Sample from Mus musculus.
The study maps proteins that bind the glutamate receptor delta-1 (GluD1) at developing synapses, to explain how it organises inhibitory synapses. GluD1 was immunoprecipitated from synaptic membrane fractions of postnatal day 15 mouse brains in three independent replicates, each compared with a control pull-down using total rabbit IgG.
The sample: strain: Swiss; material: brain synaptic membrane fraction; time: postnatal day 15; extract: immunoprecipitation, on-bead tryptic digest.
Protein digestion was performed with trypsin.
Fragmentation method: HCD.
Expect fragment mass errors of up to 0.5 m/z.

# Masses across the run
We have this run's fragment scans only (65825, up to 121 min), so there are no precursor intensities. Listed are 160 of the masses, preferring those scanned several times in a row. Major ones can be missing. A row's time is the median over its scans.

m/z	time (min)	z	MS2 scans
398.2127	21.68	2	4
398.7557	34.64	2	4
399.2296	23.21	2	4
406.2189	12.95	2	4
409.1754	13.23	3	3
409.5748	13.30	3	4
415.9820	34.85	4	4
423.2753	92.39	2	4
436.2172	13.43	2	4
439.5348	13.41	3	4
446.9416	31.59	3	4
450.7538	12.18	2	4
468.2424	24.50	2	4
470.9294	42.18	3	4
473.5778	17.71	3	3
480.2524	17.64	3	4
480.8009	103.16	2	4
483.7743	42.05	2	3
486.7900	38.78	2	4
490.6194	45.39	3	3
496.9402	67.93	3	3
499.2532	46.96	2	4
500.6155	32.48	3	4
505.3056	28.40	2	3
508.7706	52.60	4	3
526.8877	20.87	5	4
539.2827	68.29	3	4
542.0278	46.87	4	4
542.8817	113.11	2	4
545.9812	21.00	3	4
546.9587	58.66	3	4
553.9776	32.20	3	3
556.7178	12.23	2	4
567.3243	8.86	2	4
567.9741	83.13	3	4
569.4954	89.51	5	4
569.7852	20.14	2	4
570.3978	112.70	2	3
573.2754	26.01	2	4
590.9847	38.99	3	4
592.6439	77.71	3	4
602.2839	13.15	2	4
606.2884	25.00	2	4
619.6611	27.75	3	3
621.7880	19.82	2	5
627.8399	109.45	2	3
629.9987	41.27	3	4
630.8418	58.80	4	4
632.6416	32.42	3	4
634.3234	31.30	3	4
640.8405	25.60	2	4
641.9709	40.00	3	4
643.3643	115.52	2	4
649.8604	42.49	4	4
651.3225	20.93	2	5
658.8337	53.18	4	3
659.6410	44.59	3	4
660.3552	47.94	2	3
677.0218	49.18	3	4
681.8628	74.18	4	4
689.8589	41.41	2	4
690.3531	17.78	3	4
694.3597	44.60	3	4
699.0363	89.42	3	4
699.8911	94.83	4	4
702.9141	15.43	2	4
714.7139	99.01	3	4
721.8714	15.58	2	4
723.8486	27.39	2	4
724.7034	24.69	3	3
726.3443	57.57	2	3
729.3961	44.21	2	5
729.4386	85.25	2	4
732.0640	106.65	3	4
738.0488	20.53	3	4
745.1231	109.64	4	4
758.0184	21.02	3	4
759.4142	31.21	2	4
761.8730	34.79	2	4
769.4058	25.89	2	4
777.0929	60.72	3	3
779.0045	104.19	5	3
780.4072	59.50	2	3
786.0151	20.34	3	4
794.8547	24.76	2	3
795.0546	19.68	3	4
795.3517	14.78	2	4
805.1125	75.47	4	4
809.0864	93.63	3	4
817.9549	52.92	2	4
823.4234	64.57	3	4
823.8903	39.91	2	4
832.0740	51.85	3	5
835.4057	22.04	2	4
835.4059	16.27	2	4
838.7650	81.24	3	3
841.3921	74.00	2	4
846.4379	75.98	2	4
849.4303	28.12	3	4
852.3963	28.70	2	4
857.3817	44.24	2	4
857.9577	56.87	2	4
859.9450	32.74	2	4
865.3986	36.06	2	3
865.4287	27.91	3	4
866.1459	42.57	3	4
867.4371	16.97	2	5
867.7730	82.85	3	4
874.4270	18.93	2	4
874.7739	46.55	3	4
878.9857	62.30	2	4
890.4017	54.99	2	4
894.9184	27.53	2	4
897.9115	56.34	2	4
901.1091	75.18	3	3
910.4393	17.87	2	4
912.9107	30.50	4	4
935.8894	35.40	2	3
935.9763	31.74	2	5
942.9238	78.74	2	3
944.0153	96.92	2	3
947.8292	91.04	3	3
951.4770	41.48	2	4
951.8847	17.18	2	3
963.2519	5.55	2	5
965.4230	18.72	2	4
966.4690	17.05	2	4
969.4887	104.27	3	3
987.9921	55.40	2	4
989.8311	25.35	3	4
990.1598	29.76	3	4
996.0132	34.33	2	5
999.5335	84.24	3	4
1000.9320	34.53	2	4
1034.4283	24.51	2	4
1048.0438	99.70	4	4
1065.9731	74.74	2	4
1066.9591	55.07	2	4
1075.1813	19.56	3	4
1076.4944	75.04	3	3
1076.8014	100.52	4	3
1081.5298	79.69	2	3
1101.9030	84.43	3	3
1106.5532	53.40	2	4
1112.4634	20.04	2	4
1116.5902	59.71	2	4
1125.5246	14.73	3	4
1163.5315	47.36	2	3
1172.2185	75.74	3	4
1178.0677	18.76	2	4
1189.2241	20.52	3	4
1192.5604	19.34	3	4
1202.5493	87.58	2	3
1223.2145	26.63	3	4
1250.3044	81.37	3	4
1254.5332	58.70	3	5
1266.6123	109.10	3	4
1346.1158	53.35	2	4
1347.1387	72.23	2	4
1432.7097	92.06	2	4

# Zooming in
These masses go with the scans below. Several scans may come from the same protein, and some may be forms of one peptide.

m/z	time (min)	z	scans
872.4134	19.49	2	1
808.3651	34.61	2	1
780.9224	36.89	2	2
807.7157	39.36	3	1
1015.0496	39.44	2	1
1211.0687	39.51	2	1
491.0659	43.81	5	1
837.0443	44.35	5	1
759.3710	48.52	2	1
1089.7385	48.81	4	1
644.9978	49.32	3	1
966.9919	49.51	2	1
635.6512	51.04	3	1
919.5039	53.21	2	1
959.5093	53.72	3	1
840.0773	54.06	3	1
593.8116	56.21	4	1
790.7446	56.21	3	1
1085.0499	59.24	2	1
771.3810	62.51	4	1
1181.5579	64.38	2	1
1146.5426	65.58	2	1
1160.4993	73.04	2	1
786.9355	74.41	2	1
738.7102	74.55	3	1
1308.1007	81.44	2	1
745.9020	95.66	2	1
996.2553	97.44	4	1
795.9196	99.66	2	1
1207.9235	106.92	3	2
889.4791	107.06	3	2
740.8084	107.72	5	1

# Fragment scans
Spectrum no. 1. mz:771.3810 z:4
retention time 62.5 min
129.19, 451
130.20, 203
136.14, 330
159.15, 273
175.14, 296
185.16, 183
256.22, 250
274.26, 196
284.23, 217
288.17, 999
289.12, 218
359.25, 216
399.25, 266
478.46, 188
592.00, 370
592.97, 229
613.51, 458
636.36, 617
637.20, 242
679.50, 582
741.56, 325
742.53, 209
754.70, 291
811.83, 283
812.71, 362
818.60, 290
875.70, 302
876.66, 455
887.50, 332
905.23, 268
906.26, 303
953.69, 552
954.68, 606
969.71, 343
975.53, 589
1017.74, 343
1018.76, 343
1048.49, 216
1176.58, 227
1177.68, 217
Likeliest peptide: no reliable match

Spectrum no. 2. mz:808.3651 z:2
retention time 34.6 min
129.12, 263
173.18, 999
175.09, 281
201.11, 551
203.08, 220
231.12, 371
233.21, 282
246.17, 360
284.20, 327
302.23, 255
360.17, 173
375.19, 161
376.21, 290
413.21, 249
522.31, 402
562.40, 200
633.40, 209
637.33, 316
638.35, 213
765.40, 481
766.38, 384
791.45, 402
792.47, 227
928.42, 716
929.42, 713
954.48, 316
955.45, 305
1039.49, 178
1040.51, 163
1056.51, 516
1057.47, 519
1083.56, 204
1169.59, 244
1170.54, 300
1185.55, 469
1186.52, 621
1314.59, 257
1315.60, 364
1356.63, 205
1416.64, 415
Likeliest peptide: SLTEEQYQDFEAR (prob. 99%)
Source protein: Probable phospholipid-transporting ATPase IIA (Atp9a, O70228)
Peak annotations: y1 = 175.09; y2 = 246.17; y3 = 375.19; y4 = 522.31; y5 = 637.33; y6 = 765.40; y7 = 928.42; y8 = 1056.51; y9 = 1185.55; y10 = 1314.59; b2 = 201.11; b3 = 302.23; y8-NH3 = 1039.49; b3-H2O = 284.20; b4-H2O = 413.21; a2 = 173.18

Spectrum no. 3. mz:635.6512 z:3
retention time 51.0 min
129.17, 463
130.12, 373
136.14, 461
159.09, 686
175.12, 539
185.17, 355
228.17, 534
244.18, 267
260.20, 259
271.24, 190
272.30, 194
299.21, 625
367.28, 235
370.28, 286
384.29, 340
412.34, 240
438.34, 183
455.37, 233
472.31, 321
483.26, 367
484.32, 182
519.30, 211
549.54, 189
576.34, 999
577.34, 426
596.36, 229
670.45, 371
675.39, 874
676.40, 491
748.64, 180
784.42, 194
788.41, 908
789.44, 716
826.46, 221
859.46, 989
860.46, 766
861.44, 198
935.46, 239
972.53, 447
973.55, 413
Likeliest peptide: KTDNSEIFWNPTPDIK (prob. 90%)
Source protein: Oxysterol-binding protein-related protein 8 (Osbpl8, B9EJ86)
Peak annotations: y2 = 260.20; y4 = 472.31; y6 = 670.45; y7 = 784.42; b6 = 675.39; b7 = 788.41; b8 = 935.46; y1-H2O = 129.17; y4-NH3 = 455.37; imm W = 159.09; b6 iso1 = 676.40

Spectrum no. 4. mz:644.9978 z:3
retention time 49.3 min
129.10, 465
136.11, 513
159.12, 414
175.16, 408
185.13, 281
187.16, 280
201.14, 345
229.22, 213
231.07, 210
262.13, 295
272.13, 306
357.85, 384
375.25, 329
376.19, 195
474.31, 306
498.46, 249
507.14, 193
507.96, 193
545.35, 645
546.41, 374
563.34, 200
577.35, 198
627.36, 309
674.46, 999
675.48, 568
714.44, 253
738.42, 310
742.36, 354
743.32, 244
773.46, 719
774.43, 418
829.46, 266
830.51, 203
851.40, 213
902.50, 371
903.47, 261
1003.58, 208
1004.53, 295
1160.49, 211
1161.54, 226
Likeliest peptide: WRGENVSTTEVEAVLSR (prob. 99%)
Source protein: Long-chain fatty acid transport protein 1 (Slc27a1, Q60714)
Peak annotations: y1 = 175.16; y2 = 262.13; y3 = 375.25; y4 = 474.31; y5 = 545.35; y6 = 674.46; y7 = 773.46; y8 = 902.50; y9 = 1003.58; b6 = 742.36; b7 = 829.46; b10 = 1160.49; a6 = 714.44; imm W = 159.12; y6 iso1 = 675.48; y7 iso1 = 774.43; y8 iso1 = 903.47

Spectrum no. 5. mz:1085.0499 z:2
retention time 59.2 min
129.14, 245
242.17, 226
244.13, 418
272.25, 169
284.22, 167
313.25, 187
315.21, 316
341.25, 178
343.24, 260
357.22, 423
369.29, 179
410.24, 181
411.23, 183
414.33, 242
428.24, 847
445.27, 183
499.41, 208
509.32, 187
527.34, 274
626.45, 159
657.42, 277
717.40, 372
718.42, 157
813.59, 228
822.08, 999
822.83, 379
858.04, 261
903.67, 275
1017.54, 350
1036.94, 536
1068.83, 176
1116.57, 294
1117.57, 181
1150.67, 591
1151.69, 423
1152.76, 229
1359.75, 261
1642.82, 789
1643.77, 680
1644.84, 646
Likeliest peptide: VDGALAPGEGSVVNWSGQGLQK (prob. 90%)
Source protein: Centrosomal protein of 97 kDa (Cep97, Q9CZ62)
Peak annotations: y4 = 445.27; y7 = 717.40; y8 = 903.67; y9 = 1017.54; y10 = 1116.57; y13 = 1359.75; y16 = 1642.82; y16++ = 822.08; b3 = 272.25; b4 = 343.24; b6 = 527.34; y1-H2O = 129.14; b6-H2O = 509.32; a3 = 244.13; a4 = 315.21; a6 = 499.41; a5 or y4-NH3 = 428.24; y7 iso1 = 718.42; y10 iso1 = 1117.57; y16 iso1 = 1643.77

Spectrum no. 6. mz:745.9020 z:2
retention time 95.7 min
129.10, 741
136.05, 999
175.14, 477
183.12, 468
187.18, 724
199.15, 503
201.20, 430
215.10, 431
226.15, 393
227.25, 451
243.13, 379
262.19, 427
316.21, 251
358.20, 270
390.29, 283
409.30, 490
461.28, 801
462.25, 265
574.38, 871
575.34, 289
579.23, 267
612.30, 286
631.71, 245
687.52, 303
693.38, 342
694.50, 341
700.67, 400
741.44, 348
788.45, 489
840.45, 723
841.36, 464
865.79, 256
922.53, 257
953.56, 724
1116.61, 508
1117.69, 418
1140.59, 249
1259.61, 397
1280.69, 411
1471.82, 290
Likeliest peptide: unknown

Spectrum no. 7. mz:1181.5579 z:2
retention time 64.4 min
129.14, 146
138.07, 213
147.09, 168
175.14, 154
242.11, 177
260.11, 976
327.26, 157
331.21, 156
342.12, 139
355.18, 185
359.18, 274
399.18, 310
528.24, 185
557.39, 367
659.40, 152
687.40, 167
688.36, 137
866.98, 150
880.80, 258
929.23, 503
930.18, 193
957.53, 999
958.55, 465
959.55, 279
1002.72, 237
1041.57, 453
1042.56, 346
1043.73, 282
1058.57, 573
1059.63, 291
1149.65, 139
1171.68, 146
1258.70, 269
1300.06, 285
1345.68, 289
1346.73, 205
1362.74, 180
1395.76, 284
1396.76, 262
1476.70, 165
Likeliest peptide: MQVPTAEEMSSLTPESSPELAK (prob. 99%)
Source protein: Serine/threonine-protein kinase BRSK1 (Brsk1, Q5RJI5)
Peak annotations: y1 = 147.09; y5 = 557.39; y9 = 957.53; y10 = 1058.57; y11 = 1171.68; y12 = 1258.70; y13 = 1345.68; y14 = 1476.70; y19++ = 1002.72; b2 = 260.11; b3 = 359.18; y1-H2O = 129.14; y10-NH3 = 1041.57; b2-H2O = 242.11; b3-NH3 = 342.12; a3 or y3 = 331.21; y9 iso1 = 958.55; y10-NH3 iso1 = 1042.56; y10 iso1 = 1059.63; y13 iso1 = 1346.73

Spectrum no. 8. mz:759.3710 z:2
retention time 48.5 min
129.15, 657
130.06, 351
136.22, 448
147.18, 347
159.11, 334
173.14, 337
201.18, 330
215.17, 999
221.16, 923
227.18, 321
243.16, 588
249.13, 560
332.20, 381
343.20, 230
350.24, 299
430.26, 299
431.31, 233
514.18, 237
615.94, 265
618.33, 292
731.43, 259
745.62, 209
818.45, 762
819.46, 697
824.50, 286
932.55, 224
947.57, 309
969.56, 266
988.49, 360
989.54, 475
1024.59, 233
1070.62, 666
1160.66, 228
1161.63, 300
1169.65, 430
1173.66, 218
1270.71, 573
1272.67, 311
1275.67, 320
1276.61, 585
Likeliest peptide: LEDGDGISLNDIEK (prob. 99%)
Source protein: CBP80/20-dependent translation initiation factor (Ctif, Q6PEE2)
Peak annotations: y1 = 147.18; y5 = 618.33; y6 = 731.43; y7 = 818.45; y9 = 988.49; y11 = 1160.66; y12 = 1275.67; b2 = 243.16; y1-H2O = 129.15; a2 = 215.17

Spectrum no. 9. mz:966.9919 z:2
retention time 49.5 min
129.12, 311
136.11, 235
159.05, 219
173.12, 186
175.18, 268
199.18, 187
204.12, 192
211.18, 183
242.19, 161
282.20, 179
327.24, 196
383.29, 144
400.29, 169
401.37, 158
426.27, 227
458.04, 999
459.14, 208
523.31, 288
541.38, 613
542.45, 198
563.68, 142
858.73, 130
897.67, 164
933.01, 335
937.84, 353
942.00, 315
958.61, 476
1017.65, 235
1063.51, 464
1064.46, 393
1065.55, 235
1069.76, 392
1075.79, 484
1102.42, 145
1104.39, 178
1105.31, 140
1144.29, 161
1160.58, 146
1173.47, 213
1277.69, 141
Likeliest peptide: WRGENVSTTEVEAVLSR (prob. 90%)
Source protein: Long-chain fatty acid transport protein 1 (Slc27a1, Q60714)
Peak annotations: y1 = 175.18; y10 = 1104.39; b3 = 400.29; b10 = 1160.58; b3-NH3 = 383.29; y10 iso1 = 1105.31

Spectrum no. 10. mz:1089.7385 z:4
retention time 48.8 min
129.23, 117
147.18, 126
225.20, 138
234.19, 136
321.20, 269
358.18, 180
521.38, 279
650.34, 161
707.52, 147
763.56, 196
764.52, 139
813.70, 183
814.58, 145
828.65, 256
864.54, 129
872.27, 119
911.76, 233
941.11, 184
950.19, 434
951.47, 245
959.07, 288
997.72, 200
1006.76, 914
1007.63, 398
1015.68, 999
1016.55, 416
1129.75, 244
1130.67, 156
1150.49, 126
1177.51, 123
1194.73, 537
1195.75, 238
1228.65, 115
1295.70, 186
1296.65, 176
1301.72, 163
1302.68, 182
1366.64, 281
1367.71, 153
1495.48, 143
Likeliest peptide: SHSTYDHVRDQTVESSSLPMESQEEEATENSTLESLSSK with an M+1 precursor (prob. 50%); SHSTYDHVRDQTVESSSLPMESQEEEATEN[Deamidated]STLESLSSK (prob. 15%); SHSTYDHVRDQ[Deamidated]TVESSSLPMESQEEEATENSTLESLSSK (prob. 10%)
Source protein: Metabotropic glycine receptor (Gpr158, Q8C419), if the peptide is right
Peak annotations (top candidate): y1 = 147.18; y2 = 234.19; y3 = 321.20; y5 = 521.38; y6 = 650.34; y7 = 763.56; y8 = 864.54; y9 = 951.47; y11 = 1194.73; y12 = 1295.70; y13 = 1366.64; b2 = 225.20; b14++ = 828.65; b15++ = 872.27; b17++ = 959.07; b18++ = 1015.68; b20++ = 1129.75; b23++ = 1301.72; b26++ = 1495.48; y1-H2O = 129.23; y11-NH3 = 1177.51; b17-H2O++ = 950.19; b18-H2O++ = 1006.76; b22-H2O++ = 1228.65; y11 iso1 = 1195.75; y12 iso1 = 1296.65; y13 iso1 = 1367.71

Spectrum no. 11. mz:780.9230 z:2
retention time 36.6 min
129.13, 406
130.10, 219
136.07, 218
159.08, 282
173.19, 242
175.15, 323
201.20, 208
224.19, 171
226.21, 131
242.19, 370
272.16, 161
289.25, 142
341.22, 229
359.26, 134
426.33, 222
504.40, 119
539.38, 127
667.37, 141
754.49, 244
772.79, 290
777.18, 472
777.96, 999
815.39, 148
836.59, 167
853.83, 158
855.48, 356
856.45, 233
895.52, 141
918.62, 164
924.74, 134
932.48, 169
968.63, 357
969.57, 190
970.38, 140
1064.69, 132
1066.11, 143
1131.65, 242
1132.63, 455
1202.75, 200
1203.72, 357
Likeliest peptide: ASTVAYLTSQLHAAK (prob. 99%)
Source protein: Coiled-coil domain-containing protein 92 (Ccdc92, Q8VDN4)
Peak annotations: y3 = 289.25; y4 = 426.33; y5 = 539.38; y6 = 667.37; y7 = 754.49; y8 = 855.48; y9 = 968.63; y10 = 1131.65; y11 = 1202.75; b2 = 159.08; b4 = 359.26; y1-H2O = 129.13; y2-NH3 = 201.20; y3-NH3 = 272.16; b3-H2O = 242.19; b4-H2O = 341.22; imm Y = 136.07; y8 iso1 = 856.45; y9 iso1 = 969.57

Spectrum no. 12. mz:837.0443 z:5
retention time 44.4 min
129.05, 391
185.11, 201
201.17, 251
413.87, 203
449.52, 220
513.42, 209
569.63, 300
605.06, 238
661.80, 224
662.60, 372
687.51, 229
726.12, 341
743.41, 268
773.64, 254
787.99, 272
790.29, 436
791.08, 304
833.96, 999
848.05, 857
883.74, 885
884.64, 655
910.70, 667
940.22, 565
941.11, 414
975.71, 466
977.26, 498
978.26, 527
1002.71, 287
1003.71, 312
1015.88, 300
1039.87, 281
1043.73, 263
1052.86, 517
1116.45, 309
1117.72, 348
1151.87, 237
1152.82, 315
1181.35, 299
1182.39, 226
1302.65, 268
Likeliest peptide: RVVETIQAQLLSTHDQPSVQALADEKNGAQTRPAGTPPR with an M+1 precursor (prob. 98%)
Source protein: Serine/threonine-protein kinase BRSK1 (Brsk1, Q5RJI5)
Peak annotations: y3++ = 185.11; y12++ = 605.06; y13++ = 661.80; y14++ = 726.12; y16++ = 848.05; y17++ = 883.74; y18++ = 940.22; y19++ = 975.71; y20++ = 1039.87; y23++ = 1181.35; y23+++ = 787.99; y25++ = 1302.65; y28+++ = 977.26; b7++ = 413.87; b8++ = 449.52; b9++ = 513.42; b16++ = 910.70; b18++ = 1002.71; b20++ = 1116.45; y20-H2O+++ = 687.51; a1 = 129.05; b21++ or y11 = 1151.87

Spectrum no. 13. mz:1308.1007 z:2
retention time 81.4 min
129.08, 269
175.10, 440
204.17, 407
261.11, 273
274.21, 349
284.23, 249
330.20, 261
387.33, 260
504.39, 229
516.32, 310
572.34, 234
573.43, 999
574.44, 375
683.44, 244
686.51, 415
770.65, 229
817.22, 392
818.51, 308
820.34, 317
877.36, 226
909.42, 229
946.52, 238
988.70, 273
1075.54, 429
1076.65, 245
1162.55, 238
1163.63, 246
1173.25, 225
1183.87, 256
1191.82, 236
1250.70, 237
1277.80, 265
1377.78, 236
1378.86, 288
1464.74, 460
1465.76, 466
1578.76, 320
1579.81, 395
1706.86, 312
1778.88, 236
Likeliest peptide: LTSFMEEAQNSTNSEEMLGEIVR (prob. 99%)
Source protein: CBP80/20-dependent translation initiation factor (Ctif, Q6PEE2)
Peak annotations: y1 = 175.10; y3 = 387.33; y4 = 516.32; y5 = 573.43; y6 = 686.51; y8 = 946.52; y9 = 1075.54; y10 = 1162.55; y12 = 1377.78; y13 = 1464.74; y14 = 1578.76; y15 = 1706.86; b8 = 909.42; b3-H2O = 284.23; b7-H2O = 820.34; y2 or a3 = 274.21; y5 iso1 = 574.44; y9 iso1 = 1076.65; y13 iso1 = 1465.76

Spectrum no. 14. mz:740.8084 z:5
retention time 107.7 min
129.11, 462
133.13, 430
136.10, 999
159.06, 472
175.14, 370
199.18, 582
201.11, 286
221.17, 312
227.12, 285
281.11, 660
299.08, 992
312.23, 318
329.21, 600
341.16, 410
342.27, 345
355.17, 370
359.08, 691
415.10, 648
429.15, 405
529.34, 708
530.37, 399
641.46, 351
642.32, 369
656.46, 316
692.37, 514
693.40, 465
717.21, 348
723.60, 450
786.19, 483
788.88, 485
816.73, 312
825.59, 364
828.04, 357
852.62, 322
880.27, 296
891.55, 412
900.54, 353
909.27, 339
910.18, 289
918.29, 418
Likeliest peptide: LLDAVDTYIPVPTRDLDKPFLLPVESVYSIPGR with an M+1 precursor (prob. 90%)
Source protein: Elongation factor Tu, mitochondrial (Tufm, Q8BFR5)
Peak annotations: y1 = 175.14; y3 = 329.21; y5 = 529.34; y6 = 692.37; b2 = 227.12; b8 = 891.55; a2 = 199.18; imm Y = 136.10

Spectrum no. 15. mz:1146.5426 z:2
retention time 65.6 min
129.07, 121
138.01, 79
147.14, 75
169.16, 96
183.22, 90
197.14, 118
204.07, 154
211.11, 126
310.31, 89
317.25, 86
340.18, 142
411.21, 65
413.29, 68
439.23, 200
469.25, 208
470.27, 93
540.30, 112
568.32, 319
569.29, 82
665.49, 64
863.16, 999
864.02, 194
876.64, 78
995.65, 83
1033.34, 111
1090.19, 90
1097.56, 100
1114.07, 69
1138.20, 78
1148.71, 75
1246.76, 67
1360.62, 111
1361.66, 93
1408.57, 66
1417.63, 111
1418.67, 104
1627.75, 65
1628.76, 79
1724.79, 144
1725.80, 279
Likeliest peptide: VPLEEPPLGPDVEEEDDDLGK (prob. 99%)
Source protein: Anion exchange protein 3 (Slc4a3, P16283)
Peak annotations: y1 = 147.14; y2 = 204.07; y3 = 317.25; y10 = 1148.71; y12 = 1360.62; y13 = 1417.63; y15 = 1627.75; y16 = 1724.79; y16++ = 863.16; b2 = 197.14; b3 = 310.31; b4 = 439.23; b5 = 568.32; b6 = 665.49; y1-H2O = 129.07; a2 = 169.16; a4 = 411.21; a5 = 540.30; b5 iso1 = 569.29; y12 iso1 = 1361.66; y13 iso1 = 1418.67; y15 iso1 = 1628.76

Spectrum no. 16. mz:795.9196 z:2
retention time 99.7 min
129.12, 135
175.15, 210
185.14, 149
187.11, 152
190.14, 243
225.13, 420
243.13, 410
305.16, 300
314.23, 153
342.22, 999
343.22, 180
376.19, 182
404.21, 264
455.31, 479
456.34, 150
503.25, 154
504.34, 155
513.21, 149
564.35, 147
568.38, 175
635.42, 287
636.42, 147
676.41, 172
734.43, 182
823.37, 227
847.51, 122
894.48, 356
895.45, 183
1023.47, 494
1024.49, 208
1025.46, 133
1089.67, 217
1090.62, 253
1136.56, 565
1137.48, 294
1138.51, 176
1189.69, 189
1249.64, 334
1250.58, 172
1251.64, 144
Likeliest peptide: [Acetyl]-SIVIIEAFYGGSHR (prob. 99%)
Source protein: tRNA-queuosine alpha-mannosyltransferase (Gtdc1, Q8BW56)
Peak annotations: y1 = 175.15; y5 = 513.21; y6 = 676.41; y7 = 823.37; y8 = 894.48; y9 = 1023.47; y10 = 1136.56; y11 = 1249.64; b2 = 243.13; b3 = 342.22; b4 = 455.31; b5 = 568.38; y9-H2O++ = 503.25; b2-H2O = 225.13; a3 = 314.23; y8 iso1 = 895.45; y9 iso1 = 1024.49; y10 iso1 = 1137.48; y11 iso1 = 1250.58

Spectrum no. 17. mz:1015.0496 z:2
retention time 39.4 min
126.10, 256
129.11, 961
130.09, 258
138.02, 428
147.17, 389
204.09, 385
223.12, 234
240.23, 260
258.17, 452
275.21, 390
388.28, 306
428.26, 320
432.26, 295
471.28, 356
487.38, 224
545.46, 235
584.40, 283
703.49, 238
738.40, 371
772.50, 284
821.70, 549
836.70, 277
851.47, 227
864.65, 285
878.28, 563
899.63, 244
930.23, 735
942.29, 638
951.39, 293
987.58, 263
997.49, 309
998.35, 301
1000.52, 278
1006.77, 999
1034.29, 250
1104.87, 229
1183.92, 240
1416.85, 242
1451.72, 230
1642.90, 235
Likeliest peptide: AVKEGESELNRISEVLQK (prob. 90%)
Source protein: Cytoskeleton-associated protein 4 (Ckap4, Q8BMK4)
Peak annotations: y1 = 147.17; y2 = 275.21; y3 = 388.28; y4 = 487.38; y6 = 703.49; y16++ = 930.23; b4 = 428.26; b15++ = 821.70; b16++ = 878.28; b17++ = 942.29; y1-H2O = 129.11; y2-NH3 = 258.17

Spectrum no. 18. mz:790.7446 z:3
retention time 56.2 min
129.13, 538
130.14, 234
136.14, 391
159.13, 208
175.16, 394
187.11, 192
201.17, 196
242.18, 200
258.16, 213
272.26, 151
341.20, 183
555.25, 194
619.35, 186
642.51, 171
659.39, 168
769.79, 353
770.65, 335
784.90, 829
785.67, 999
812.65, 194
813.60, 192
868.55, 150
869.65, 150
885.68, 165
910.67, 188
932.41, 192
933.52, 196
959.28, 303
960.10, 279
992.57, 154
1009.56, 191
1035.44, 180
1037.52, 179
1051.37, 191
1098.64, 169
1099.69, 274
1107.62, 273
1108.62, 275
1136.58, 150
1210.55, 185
Likeliest peptide: RDGSSGGGIYSVTFTLISGPSRR (prob. 90%)
Source protein: Serine/threonine-protein kinase BRSK1 (Brsk1, Q5RJI5)
Peak annotations: y1 = 175.16; y4++ = 258.16; y6 = 659.39; y8 = 885.68; y22++ = 1107.62; b2 = 272.26; b11 = 1037.52; b12 = 1136.58; b13++ = 619.35; y5-NH3 = 555.25; b10-H2O = 932.41; b10-NH3 = 933.52; a1 = 129.13; y8-NH3 or y16-H2O++ = 868.55; b22++ or y22-H2O++ = 1098.64; prec-H2O+++ = 784.90; imm Y = 136.14

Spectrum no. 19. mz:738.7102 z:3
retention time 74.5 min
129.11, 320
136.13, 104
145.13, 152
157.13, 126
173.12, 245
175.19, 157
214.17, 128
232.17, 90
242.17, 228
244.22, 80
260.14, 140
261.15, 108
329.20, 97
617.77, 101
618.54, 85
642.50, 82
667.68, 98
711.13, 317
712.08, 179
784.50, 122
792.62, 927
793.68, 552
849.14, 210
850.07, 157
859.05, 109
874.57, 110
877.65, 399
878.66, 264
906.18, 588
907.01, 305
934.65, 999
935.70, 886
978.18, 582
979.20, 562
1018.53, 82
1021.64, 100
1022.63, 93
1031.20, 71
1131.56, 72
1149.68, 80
Likeliest peptide: DGSSGGGIYSVTFTLISGPSRR (prob. 99%)
Source protein: Serine/threonine-protein kinase BRSK1 (Brsk1, Q5RJI5)
Peak annotations: y1 = 175.19; y12++ = 667.68; y13++ = 711.13; y14++ = 792.62; y15++ = 849.14; y16++ = 877.65; y17++ = 906.18; y18++ = 934.65; y19++ = 978.18; y20++ = 1021.64; b2 = 173.12; b3 = 260.14; y1-H2O = 157.13; y6-NH3 = 642.50; b3-H2O = 242.17; b4-H2O = 329.20; a2 = 145.13; a3 = 232.17; y11++ or y18-H2O+++ = 617.77; imm Y = 136.13

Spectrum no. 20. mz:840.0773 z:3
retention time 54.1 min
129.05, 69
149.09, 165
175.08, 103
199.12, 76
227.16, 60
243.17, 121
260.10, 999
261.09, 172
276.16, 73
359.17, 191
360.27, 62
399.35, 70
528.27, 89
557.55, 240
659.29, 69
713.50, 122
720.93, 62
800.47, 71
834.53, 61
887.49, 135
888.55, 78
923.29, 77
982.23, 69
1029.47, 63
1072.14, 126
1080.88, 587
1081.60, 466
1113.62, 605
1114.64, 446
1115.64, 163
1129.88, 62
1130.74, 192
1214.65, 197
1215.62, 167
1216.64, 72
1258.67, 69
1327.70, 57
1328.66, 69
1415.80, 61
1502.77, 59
Relative to scan 7, the neutral mass is about 156.11 Da heavier. Shared peaks include scan 7's b2 and b3. Moved by the same mass, divided by the ion's charge: scan 7's y5 to 713.50 (y6 here), y9 to 1113.62 (y10 here), y10 to 1214.65 (y11 here), y11 to 1327.70 (y12 here), y19++ to 1080.88 (y20++ here).
Likeliest peptide: MQVPTAEEMSSLTPESSPELAKR (prob. 99%)
Source protein: Serine/threonine-protein kinase BRSK1 (Brsk1, Q5RJI5)
Peak annotations: y1 = 175.08; y6 = 713.50; y7 = 800.47; y8 = 887.49; y10 = 1113.62; y10++ = 557.55; y11 = 1214.65; y12 = 1327.70; y20++ = 1080.88; y20+++ = 720.93; y21++ = 1129.88; b2 = 260.10; b3 = 359.17; b14 = 1502.77; b2-NH3 = 243.17; b3 iso1 = 360.27; y8 iso1 = 888.55; y10 iso1 = 1114.64; y11 iso1 = 1215.62

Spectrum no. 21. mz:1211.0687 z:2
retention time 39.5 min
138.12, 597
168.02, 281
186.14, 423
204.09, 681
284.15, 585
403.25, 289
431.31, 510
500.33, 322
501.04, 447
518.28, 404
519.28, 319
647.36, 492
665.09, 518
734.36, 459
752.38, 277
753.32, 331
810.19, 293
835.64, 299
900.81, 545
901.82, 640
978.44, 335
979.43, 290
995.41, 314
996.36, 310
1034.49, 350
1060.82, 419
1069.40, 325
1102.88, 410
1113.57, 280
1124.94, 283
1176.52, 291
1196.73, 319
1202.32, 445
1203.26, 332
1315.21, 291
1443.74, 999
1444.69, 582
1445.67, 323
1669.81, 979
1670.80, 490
Likeliest peptide: SPVFSFSPEPGAGDEARGGGSPTSK (prob. 90%)
Source protein: Serine/threonine-protein kinase BRSK1 (Brsk1, Q5RJI5)
Peak annotations: y5 = 519.28; y16 = 1443.74; y18 = 1669.81; y18++ = 835.64; y22++ = 1069.40; b3 = 284.15; b4 = 431.31; b5 = 518.28; b7 = 752.38; b9 = 978.44; b21++ = 995.41; b2-NH3 = 168.02; b5-H2O = 500.33; b6-H2O = 647.36; b7-H2O = 734.36; a4 = 403.25; prec-H2O++ = 1202.32; y16 iso1 = 1444.69; y18 iso1 = 1670.80

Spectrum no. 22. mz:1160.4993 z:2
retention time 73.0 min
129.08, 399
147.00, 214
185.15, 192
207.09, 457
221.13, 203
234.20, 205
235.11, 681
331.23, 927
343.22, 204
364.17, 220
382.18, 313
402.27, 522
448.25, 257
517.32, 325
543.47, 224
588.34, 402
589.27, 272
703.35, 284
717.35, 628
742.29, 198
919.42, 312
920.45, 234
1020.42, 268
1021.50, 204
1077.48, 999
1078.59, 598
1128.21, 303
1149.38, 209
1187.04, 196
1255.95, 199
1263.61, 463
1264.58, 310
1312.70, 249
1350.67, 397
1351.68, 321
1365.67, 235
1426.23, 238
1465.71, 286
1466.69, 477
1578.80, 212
Likeliest peptide: SFFTDGSLDSWGTSEDADAPSK (prob. 99%)
Source protein: Rho GTPase-activating protein 23 (Arhgap23, Q69ZH9)
Peak annotations: y1 = 147.00; y2 = 234.20; y3 = 331.23; y4 = 402.27; y5 = 517.32; y6 = 588.34; y7 = 703.35; y9 = 919.42; y10 = 1020.42; y11 = 1077.48; y12 = 1263.61; y13 = 1350.67; y14 = 1465.71; y15 = 1578.80; b2 = 235.11; b3 = 382.18; b7 = 742.29; y1-H2O = 129.08; b3-H2O = 364.17; a2 = 207.09; y9 iso1 = 920.45; y10 iso1 = 1021.50; y11 iso1 = 1078.59; y12 iso1 = 1264.58; y13 iso1 = 1351.68

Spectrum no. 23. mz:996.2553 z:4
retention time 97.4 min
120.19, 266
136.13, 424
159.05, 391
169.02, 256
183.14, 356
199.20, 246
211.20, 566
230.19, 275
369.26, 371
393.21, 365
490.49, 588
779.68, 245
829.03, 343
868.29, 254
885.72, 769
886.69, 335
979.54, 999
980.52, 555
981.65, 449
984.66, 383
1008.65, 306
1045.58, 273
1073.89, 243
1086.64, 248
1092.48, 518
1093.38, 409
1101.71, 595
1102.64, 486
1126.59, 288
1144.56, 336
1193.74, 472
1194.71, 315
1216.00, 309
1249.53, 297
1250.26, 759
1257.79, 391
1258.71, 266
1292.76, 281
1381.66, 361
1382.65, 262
Likeliest peptide: TGLLHALSFRDSPFGGLPTFSLAQSPASFPPEASEPPR (prob. 90%)
Source protein: Rho GTPase-activating protein 23 (Arhgap23, Q69ZH9)
Peak annotations: y3 = 369.26; y7++ = 393.21; y9 = 979.54; y9++ = 490.49; y10 = 1126.59; y13 = 1381.66; b2 = 159.05; b16++ = 829.03; b17++ = 885.72; b19++ = 984.66; b21++ = 1101.71; b23++ = 1193.74; b24++ = 1257.79; imm F = 120.19; y9 iso1 = 980.52; y13 iso1 = 1382.65

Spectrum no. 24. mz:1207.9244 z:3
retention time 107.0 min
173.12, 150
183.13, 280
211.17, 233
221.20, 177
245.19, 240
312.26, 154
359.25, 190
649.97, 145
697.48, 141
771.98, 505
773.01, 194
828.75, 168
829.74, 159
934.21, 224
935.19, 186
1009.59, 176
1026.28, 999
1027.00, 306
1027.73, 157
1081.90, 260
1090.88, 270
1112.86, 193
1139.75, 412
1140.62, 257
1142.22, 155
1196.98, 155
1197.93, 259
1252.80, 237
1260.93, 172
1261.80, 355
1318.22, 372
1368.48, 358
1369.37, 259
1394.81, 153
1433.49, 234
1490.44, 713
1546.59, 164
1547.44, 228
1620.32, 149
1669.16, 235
Likeliest peptide: ATNPFLNETLQDVQPSPINPFSAFFEEQERR (prob. 90%)
Source protein: Stonin-2 (Ston2, Q8BZ60)
Peak annotations: y5++ = 359.25; y10++ = 649.97; y12++ = 771.98; y15++ = 934.21; y17++ = 1026.28; y19++ = 1139.75; y21++ = 1260.93; y23++ = 1368.48; y26++ = 1546.59; y28+++ = 1112.86; b2 = 173.12; y20++ or b22-H2O++ = 1196.98

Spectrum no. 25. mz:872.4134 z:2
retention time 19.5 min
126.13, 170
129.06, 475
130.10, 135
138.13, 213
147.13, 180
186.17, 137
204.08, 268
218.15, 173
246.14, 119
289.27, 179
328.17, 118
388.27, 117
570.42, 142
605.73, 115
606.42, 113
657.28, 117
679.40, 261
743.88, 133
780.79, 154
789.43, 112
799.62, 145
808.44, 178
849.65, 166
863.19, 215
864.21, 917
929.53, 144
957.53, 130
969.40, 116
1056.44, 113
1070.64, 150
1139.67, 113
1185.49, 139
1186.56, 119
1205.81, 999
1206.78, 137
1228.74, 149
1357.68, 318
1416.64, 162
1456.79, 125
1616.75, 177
Compared with scan 2, this peptide measures about 128.10 Da heavier. The peaks in common include scan 2's y2, y8 and y9.
Likeliest peptide: KSLTEEQYQDFEAR (prob. 90%)
Source protein: Probable phospholipid-transporting ATPase IIA (Atp9a, O70228)
Peak annotations: y2 = 246.14; y8 = 1056.44; y9 = 1185.49; y13++ = 808.44; prec-H2O++ = 863.19; prec-NH3++ = 864.21; y9 iso1 = 1186.56

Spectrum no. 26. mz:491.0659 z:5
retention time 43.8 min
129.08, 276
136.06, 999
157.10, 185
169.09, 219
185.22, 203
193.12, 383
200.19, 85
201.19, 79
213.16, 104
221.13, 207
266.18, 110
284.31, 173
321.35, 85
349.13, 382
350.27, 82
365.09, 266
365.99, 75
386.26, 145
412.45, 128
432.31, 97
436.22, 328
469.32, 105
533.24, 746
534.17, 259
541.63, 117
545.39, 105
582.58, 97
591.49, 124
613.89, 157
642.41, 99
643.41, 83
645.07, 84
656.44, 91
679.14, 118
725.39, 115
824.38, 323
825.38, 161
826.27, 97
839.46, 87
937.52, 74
Likeliest peptide: VGSHITGGDIYGIVNENSLIKHK (prob. 99%)
Source protein: V-type proton ATPase catalytic subunit A (Atp6v1a, P50516)
Peak annotations: y2 = 284.31; y3 = 412.45; y6 = 725.39; y7 = 839.46; y10++ = 591.49; y11+++ = 432.31; b2 = 157.10; b9 = 824.38; b10 = 937.52; b10++ = 469.32; y2-H2O = 266.18; a2 or y1-H2O = 129.08; imm Y = 136.06; b9 iso1 = 825.38

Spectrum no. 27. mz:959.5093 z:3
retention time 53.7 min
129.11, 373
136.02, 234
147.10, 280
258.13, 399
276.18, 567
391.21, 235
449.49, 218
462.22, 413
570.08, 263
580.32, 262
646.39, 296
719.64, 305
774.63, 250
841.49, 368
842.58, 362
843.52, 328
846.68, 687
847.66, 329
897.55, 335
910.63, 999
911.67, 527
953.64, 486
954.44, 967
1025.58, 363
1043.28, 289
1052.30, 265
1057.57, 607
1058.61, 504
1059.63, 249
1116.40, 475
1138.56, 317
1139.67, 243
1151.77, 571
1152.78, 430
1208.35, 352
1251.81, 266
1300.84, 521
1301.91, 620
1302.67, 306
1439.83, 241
Likeliest peptide: RVVETIQAQLLSTHDQPSVQALADEK (prob. 99%)
Source protein: Serine/threonine-protein kinase BRSK1 (Brsk1, Q5RJI5)
Peak annotations: y1 = 147.10; y2 = 276.18; y3 = 391.21; y4 = 462.22; y6 = 646.39; y10 = 1057.57; y13++ = 719.64; y16+++ = 580.32; y23+++ = 841.49; b8 = 897.55; b8++ = 449.49; b9 = 1025.58; b10 = 1138.56; b10++ = 570.08; b11 = 1251.81; b13 = 1439.83; b15++ = 846.68; b16++ = 910.63; b19++ = 1052.30; b20++ = 1116.40; b21++ = 1151.77; b22++ = 1208.35; b19-H2O++ = 1043.28; a1 or y1-H2O = 129.11; prec-H2O+++ = 953.64; y10 iso1 = 1058.61; b10 iso1 = 1139.67

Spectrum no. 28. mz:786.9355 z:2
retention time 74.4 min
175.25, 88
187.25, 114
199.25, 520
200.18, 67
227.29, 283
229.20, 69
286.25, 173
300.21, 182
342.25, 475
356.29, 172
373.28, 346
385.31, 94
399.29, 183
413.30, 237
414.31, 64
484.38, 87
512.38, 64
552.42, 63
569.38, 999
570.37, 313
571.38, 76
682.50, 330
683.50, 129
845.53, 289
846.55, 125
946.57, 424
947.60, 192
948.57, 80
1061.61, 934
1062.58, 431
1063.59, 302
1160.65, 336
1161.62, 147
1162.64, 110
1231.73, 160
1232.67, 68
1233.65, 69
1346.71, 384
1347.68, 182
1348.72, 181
Likeliest peptide: LLDAVDTYIPVPTR (prob. 99%)
Source protein: Elongation factor Tu, mitochondrial (Tufm, Q8BFR5)
Peak annotations: y1 = 175.25; y3 = 373.28; y5 = 569.38; y6 = 682.50; y7 = 845.53; y8 = 946.57; y9 = 1061.61; y10 = 1160.65; y11 = 1231.73; y12 = 1346.71; b2 = 227.29; b3 = 342.25; b4 = 413.30; b5 = 512.38; y3-NH3 = 356.29; y5-NH3 = 552.42; a2 = 199.25; a4 = 385.31; a5 = 484.38; y5 iso1 = 570.37; y6 iso1 = 683.50; y7 iso1 = 846.55; y8 iso1 = 947.60; y9 iso1 = 1062.58; y10 iso1 = 1161.62; y11 iso1 = 1232.67; y12 iso1 = 1347.68

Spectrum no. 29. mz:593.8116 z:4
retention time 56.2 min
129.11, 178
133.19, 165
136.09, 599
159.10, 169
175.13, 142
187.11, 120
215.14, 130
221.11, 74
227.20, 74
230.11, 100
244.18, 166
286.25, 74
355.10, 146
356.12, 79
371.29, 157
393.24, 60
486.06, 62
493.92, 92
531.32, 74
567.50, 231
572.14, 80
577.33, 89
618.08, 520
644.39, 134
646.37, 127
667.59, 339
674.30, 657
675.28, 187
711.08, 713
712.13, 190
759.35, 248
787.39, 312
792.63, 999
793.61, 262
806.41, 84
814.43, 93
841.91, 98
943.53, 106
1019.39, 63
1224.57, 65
Likeliest peptide: RDGSSGGGIYSVTFTLISGPSRR with an M+2 precursor (prob. 90%)
Source protein: Serine/threonine-protein kinase BRSK1 (Brsk1, Q5RJI5)
Peak annotations: y1 = 175.13; y5 = 572.14; y9++ = 493.92; y10++ = 567.50; y11++ = 618.08; y12++ = 667.59; y13++ = 711.08; y14++ = 792.63; b8 = 674.30; b9 = 787.39; b5-NH3 = 486.06; b11-H2O = 1019.39; a1 = 129.11; a2 = 244.18; a9 = 759.35; a8 or y19-H2O+++ = 646.37; imm Y = 136.09; b8 iso1 = 675.28

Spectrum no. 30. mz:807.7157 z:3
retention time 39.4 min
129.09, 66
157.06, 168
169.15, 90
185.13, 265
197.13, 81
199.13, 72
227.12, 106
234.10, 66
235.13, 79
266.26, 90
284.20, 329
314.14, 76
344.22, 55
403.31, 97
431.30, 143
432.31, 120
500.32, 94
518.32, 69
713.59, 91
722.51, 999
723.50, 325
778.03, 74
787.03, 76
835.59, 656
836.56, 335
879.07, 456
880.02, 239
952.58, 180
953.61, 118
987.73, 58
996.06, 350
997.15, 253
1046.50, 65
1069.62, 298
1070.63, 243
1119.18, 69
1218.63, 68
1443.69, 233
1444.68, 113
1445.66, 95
Same neutral mass as scan 21, at another charge and at about the same time. The peaks in common include scan 21's b3, b4, b5, y16, y18++ and y22++.
Likeliest peptide: SPVFSFSPEPGAGDEARGGGSPTSK (prob. 99%)
Source protein: Serine/threonine-protein kinase BRSK1 (Brsk1, Q5RJI5)
Peak annotations: y2 = 234.10; y4 = 432.31; y11 = 1046.50; y13 = 1218.63; y16 = 1443.69; y16++ = 722.51; y17++ = 787.03; y18++ = 835.59; y19++ = 879.07; y20++ = 952.58; y21++ = 996.06; y22++ = 1069.62; y23++ = 1119.18; b2 = 185.13; b3 = 284.20; b4 = 431.30; b5 = 518.32; y1-H2O = 129.09; y17-H2O++ = 778.03; b3-H2O = 266.26; b5-H2O = 500.32; a2 = 157.06; a4 = 403.31; y22+++ or y16-H2O++ = 713.59; y16 iso1 = 1444.68

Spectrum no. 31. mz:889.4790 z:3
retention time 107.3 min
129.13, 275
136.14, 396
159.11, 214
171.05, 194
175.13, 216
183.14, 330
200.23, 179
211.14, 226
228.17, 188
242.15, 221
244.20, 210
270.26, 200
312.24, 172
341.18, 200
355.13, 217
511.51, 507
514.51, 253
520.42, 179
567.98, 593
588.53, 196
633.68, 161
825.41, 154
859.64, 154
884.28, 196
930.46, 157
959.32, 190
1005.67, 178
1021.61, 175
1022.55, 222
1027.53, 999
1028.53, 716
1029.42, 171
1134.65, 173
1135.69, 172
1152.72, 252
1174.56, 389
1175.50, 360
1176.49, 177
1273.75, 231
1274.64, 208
Likeliest peptide: TPGDQVLNLTILQVFPFTYESKR (prob. 90%)
Source protein: Probable phospholipid-transporting ATPase IIA (Atp9a, O70228)
Peak annotations: y1 = 175.13; y7 = 930.46; y8 = 1027.53; y8++ = 514.51; y9 = 1174.56; y10 = 1273.75; b8 = 825.41; b10++ = 520.42; b11 = 1152.72; b12++ = 633.68; b10-H2O = 1021.61; b10-NH3 = 1022.55; b11-H2O = 1134.65; b11-H2O++ = 567.98; a2 = 171.05; a3 = 228.17; imm Y = 136.14; y8 iso1 = 1028.53; y9 iso1 = 1175.50; y10 iso1 = 1274.64

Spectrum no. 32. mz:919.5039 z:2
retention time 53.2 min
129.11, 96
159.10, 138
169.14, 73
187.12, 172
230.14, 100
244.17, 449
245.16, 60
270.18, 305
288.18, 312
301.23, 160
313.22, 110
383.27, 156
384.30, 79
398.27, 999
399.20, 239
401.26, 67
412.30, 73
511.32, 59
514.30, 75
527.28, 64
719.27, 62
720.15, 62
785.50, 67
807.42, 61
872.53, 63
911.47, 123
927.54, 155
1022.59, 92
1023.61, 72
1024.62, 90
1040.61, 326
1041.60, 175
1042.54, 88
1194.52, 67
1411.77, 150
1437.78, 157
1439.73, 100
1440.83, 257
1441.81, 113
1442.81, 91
Likeliest peptide: SVTLPASSALSANKIPGPQ (prob. 99%)
Source protein: Metabotropic glycine receptor (Gpr158, Q8C419)
Peak annotations: y2 = 244.17; y3 = 301.23; y4 = 398.27; y5 = 511.32; y9 = 911.47; y10 = 1024.62; y15 = 1437.78; y15++ = 719.27; b2 = 187.12; b3 = 288.18; b4 = 401.26; b10 = 927.54; b15 = 1440.83; y1-H2O = 129.11; y8-NH3 = 807.42; b2-H2O = 169.14; b3-H2O = 270.18; b4-H2O = 383.27; a2 = 159.10; y4 iso1 = 399.20; b15 iso1 = 1441.81

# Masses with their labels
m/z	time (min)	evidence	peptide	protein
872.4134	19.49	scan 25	KSLTEEQYQDFEAR	Atp9a
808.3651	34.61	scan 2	SLTEEQYQDFEAR	Atp9a
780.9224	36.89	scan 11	ASTVAYLTSQLHAAK	Ccdc92
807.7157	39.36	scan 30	SPVFSFSPEPGAGDEARGGGSPTSK	Brsk1
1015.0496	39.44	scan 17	AVKEGESELNRISEVLQK	Ckap4
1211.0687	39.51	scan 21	SPVFSFSPEPGAGDEARGGGSPTSK	Brsk1
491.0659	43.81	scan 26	VGSHITGGDIYGIVNENSLIKHK	Atp6v1a
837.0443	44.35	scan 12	RVVETIQAQLLSTHDQPSVQALADEKNGAQTRPAGTPPR with an M+1 precursor	Brsk1
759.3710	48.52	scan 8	LEDGDGISLNDIEK	Ctif
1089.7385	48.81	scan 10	SHSTYDHVRDQTVESSSLPMESQEEEATENSTLESLSSK with an M+1 precursor (uncertain)	Gpr158, if the peptide is right
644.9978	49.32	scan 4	WRGENVSTTEVEAVLSR	Slc27a1
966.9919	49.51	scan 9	WRGENVSTTEVEAVLSR	Slc27a1
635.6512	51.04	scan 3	KTDNSEIFWNPTPDIK	Osbpl8
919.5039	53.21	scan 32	SVTLPASSALSANKIPGPQ	Gpr158
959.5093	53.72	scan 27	RVVETIQAQLLSTHDQPSVQALADEK	Brsk1
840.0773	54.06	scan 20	MQVPTAEEMSSLTPESSPELAKR	Brsk1
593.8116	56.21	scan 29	RDGSSGGGIYSVTFTLISGPSRR with an M+2 precursor	Brsk1
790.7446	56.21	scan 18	RDGSSGGGIYSVTFTLISGPSRR	Brsk1
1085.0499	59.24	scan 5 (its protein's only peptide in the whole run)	VDGALAPGEGSVVNWSGQGLQK	Cep97 (rests on one peptide)
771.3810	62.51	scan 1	unknown	-
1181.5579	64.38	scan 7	MQVPTAEEMSSLTPESSPELAK	Brsk1
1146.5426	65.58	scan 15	VPLEEPPLGPDVEEEDDDLGK	Slc4a3
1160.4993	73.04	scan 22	SFFTDGSLDSWGTSEDADAPSK	Arhgap23
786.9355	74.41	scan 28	LLDAVDTYIPVPTR	Tufm
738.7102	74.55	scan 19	DGSSGGGIYSVTFTLISGPSRR	Brsk1
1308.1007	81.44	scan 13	LTSFMEEAQNSTNSEEMLGEIVR	Ctif
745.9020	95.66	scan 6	unknown	-
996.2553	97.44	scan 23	TGLLHALSFRDSPFGGLPTFSLAQSPASFPPEASEPPR	Arhgap23
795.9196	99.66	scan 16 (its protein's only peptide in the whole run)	[Acetyl]-SIVIIEAFYGGSHR	Gtdc1 (rests on one peptide)
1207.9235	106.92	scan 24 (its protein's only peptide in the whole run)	ATNPFLNETLQDVQPSPINPFSAFFEEQERR	Ston2 (rests on one peptide)
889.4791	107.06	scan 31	TPGDQVLNLTILQVFPFTYESKR	Atp9a
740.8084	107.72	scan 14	LLDAVDTYIPVPTRDLDKPFLLPVESVYSIPGR with an M+1 precursor	Tufm

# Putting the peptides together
- Scans 2, 25 and 31: 3 peptides of Probable phospholipid-transporting ATPase IIA (Atp9a, O70228). These scans cover residues 528-550 and 604-617 of its 1047 residues.
- Scans 7, 12, 18, 19, 20, 21, 27, 29 and 30: 7 peptides of Serine/threonine-protein kinase BRSK1 (Brsk1, Q5RJI5). These scans cover residues 450-474, 571-593, 679-701 and 704-742 of its 778 residues.
- Scans 8 and 13: 2 peptides of CBP80/20-dependent translation initiation factor (Ctif, Q6PEE2). These scans cover residues 150-163 and 395-417 of its 600 residues.
- Scans 14 and 28: 2 peptides of Elongation factor Tu, mitochondrial (Tufm, Q8BFR5). These scans cover residues 239-271 of its 452 residues.
- Scans 22 and 23: 2 peptides of Rho GTPase-activating protein 23 (Arhgap23, Q69ZH9). These scans cover residues 428-465 and 649-670 of its 1483 residues.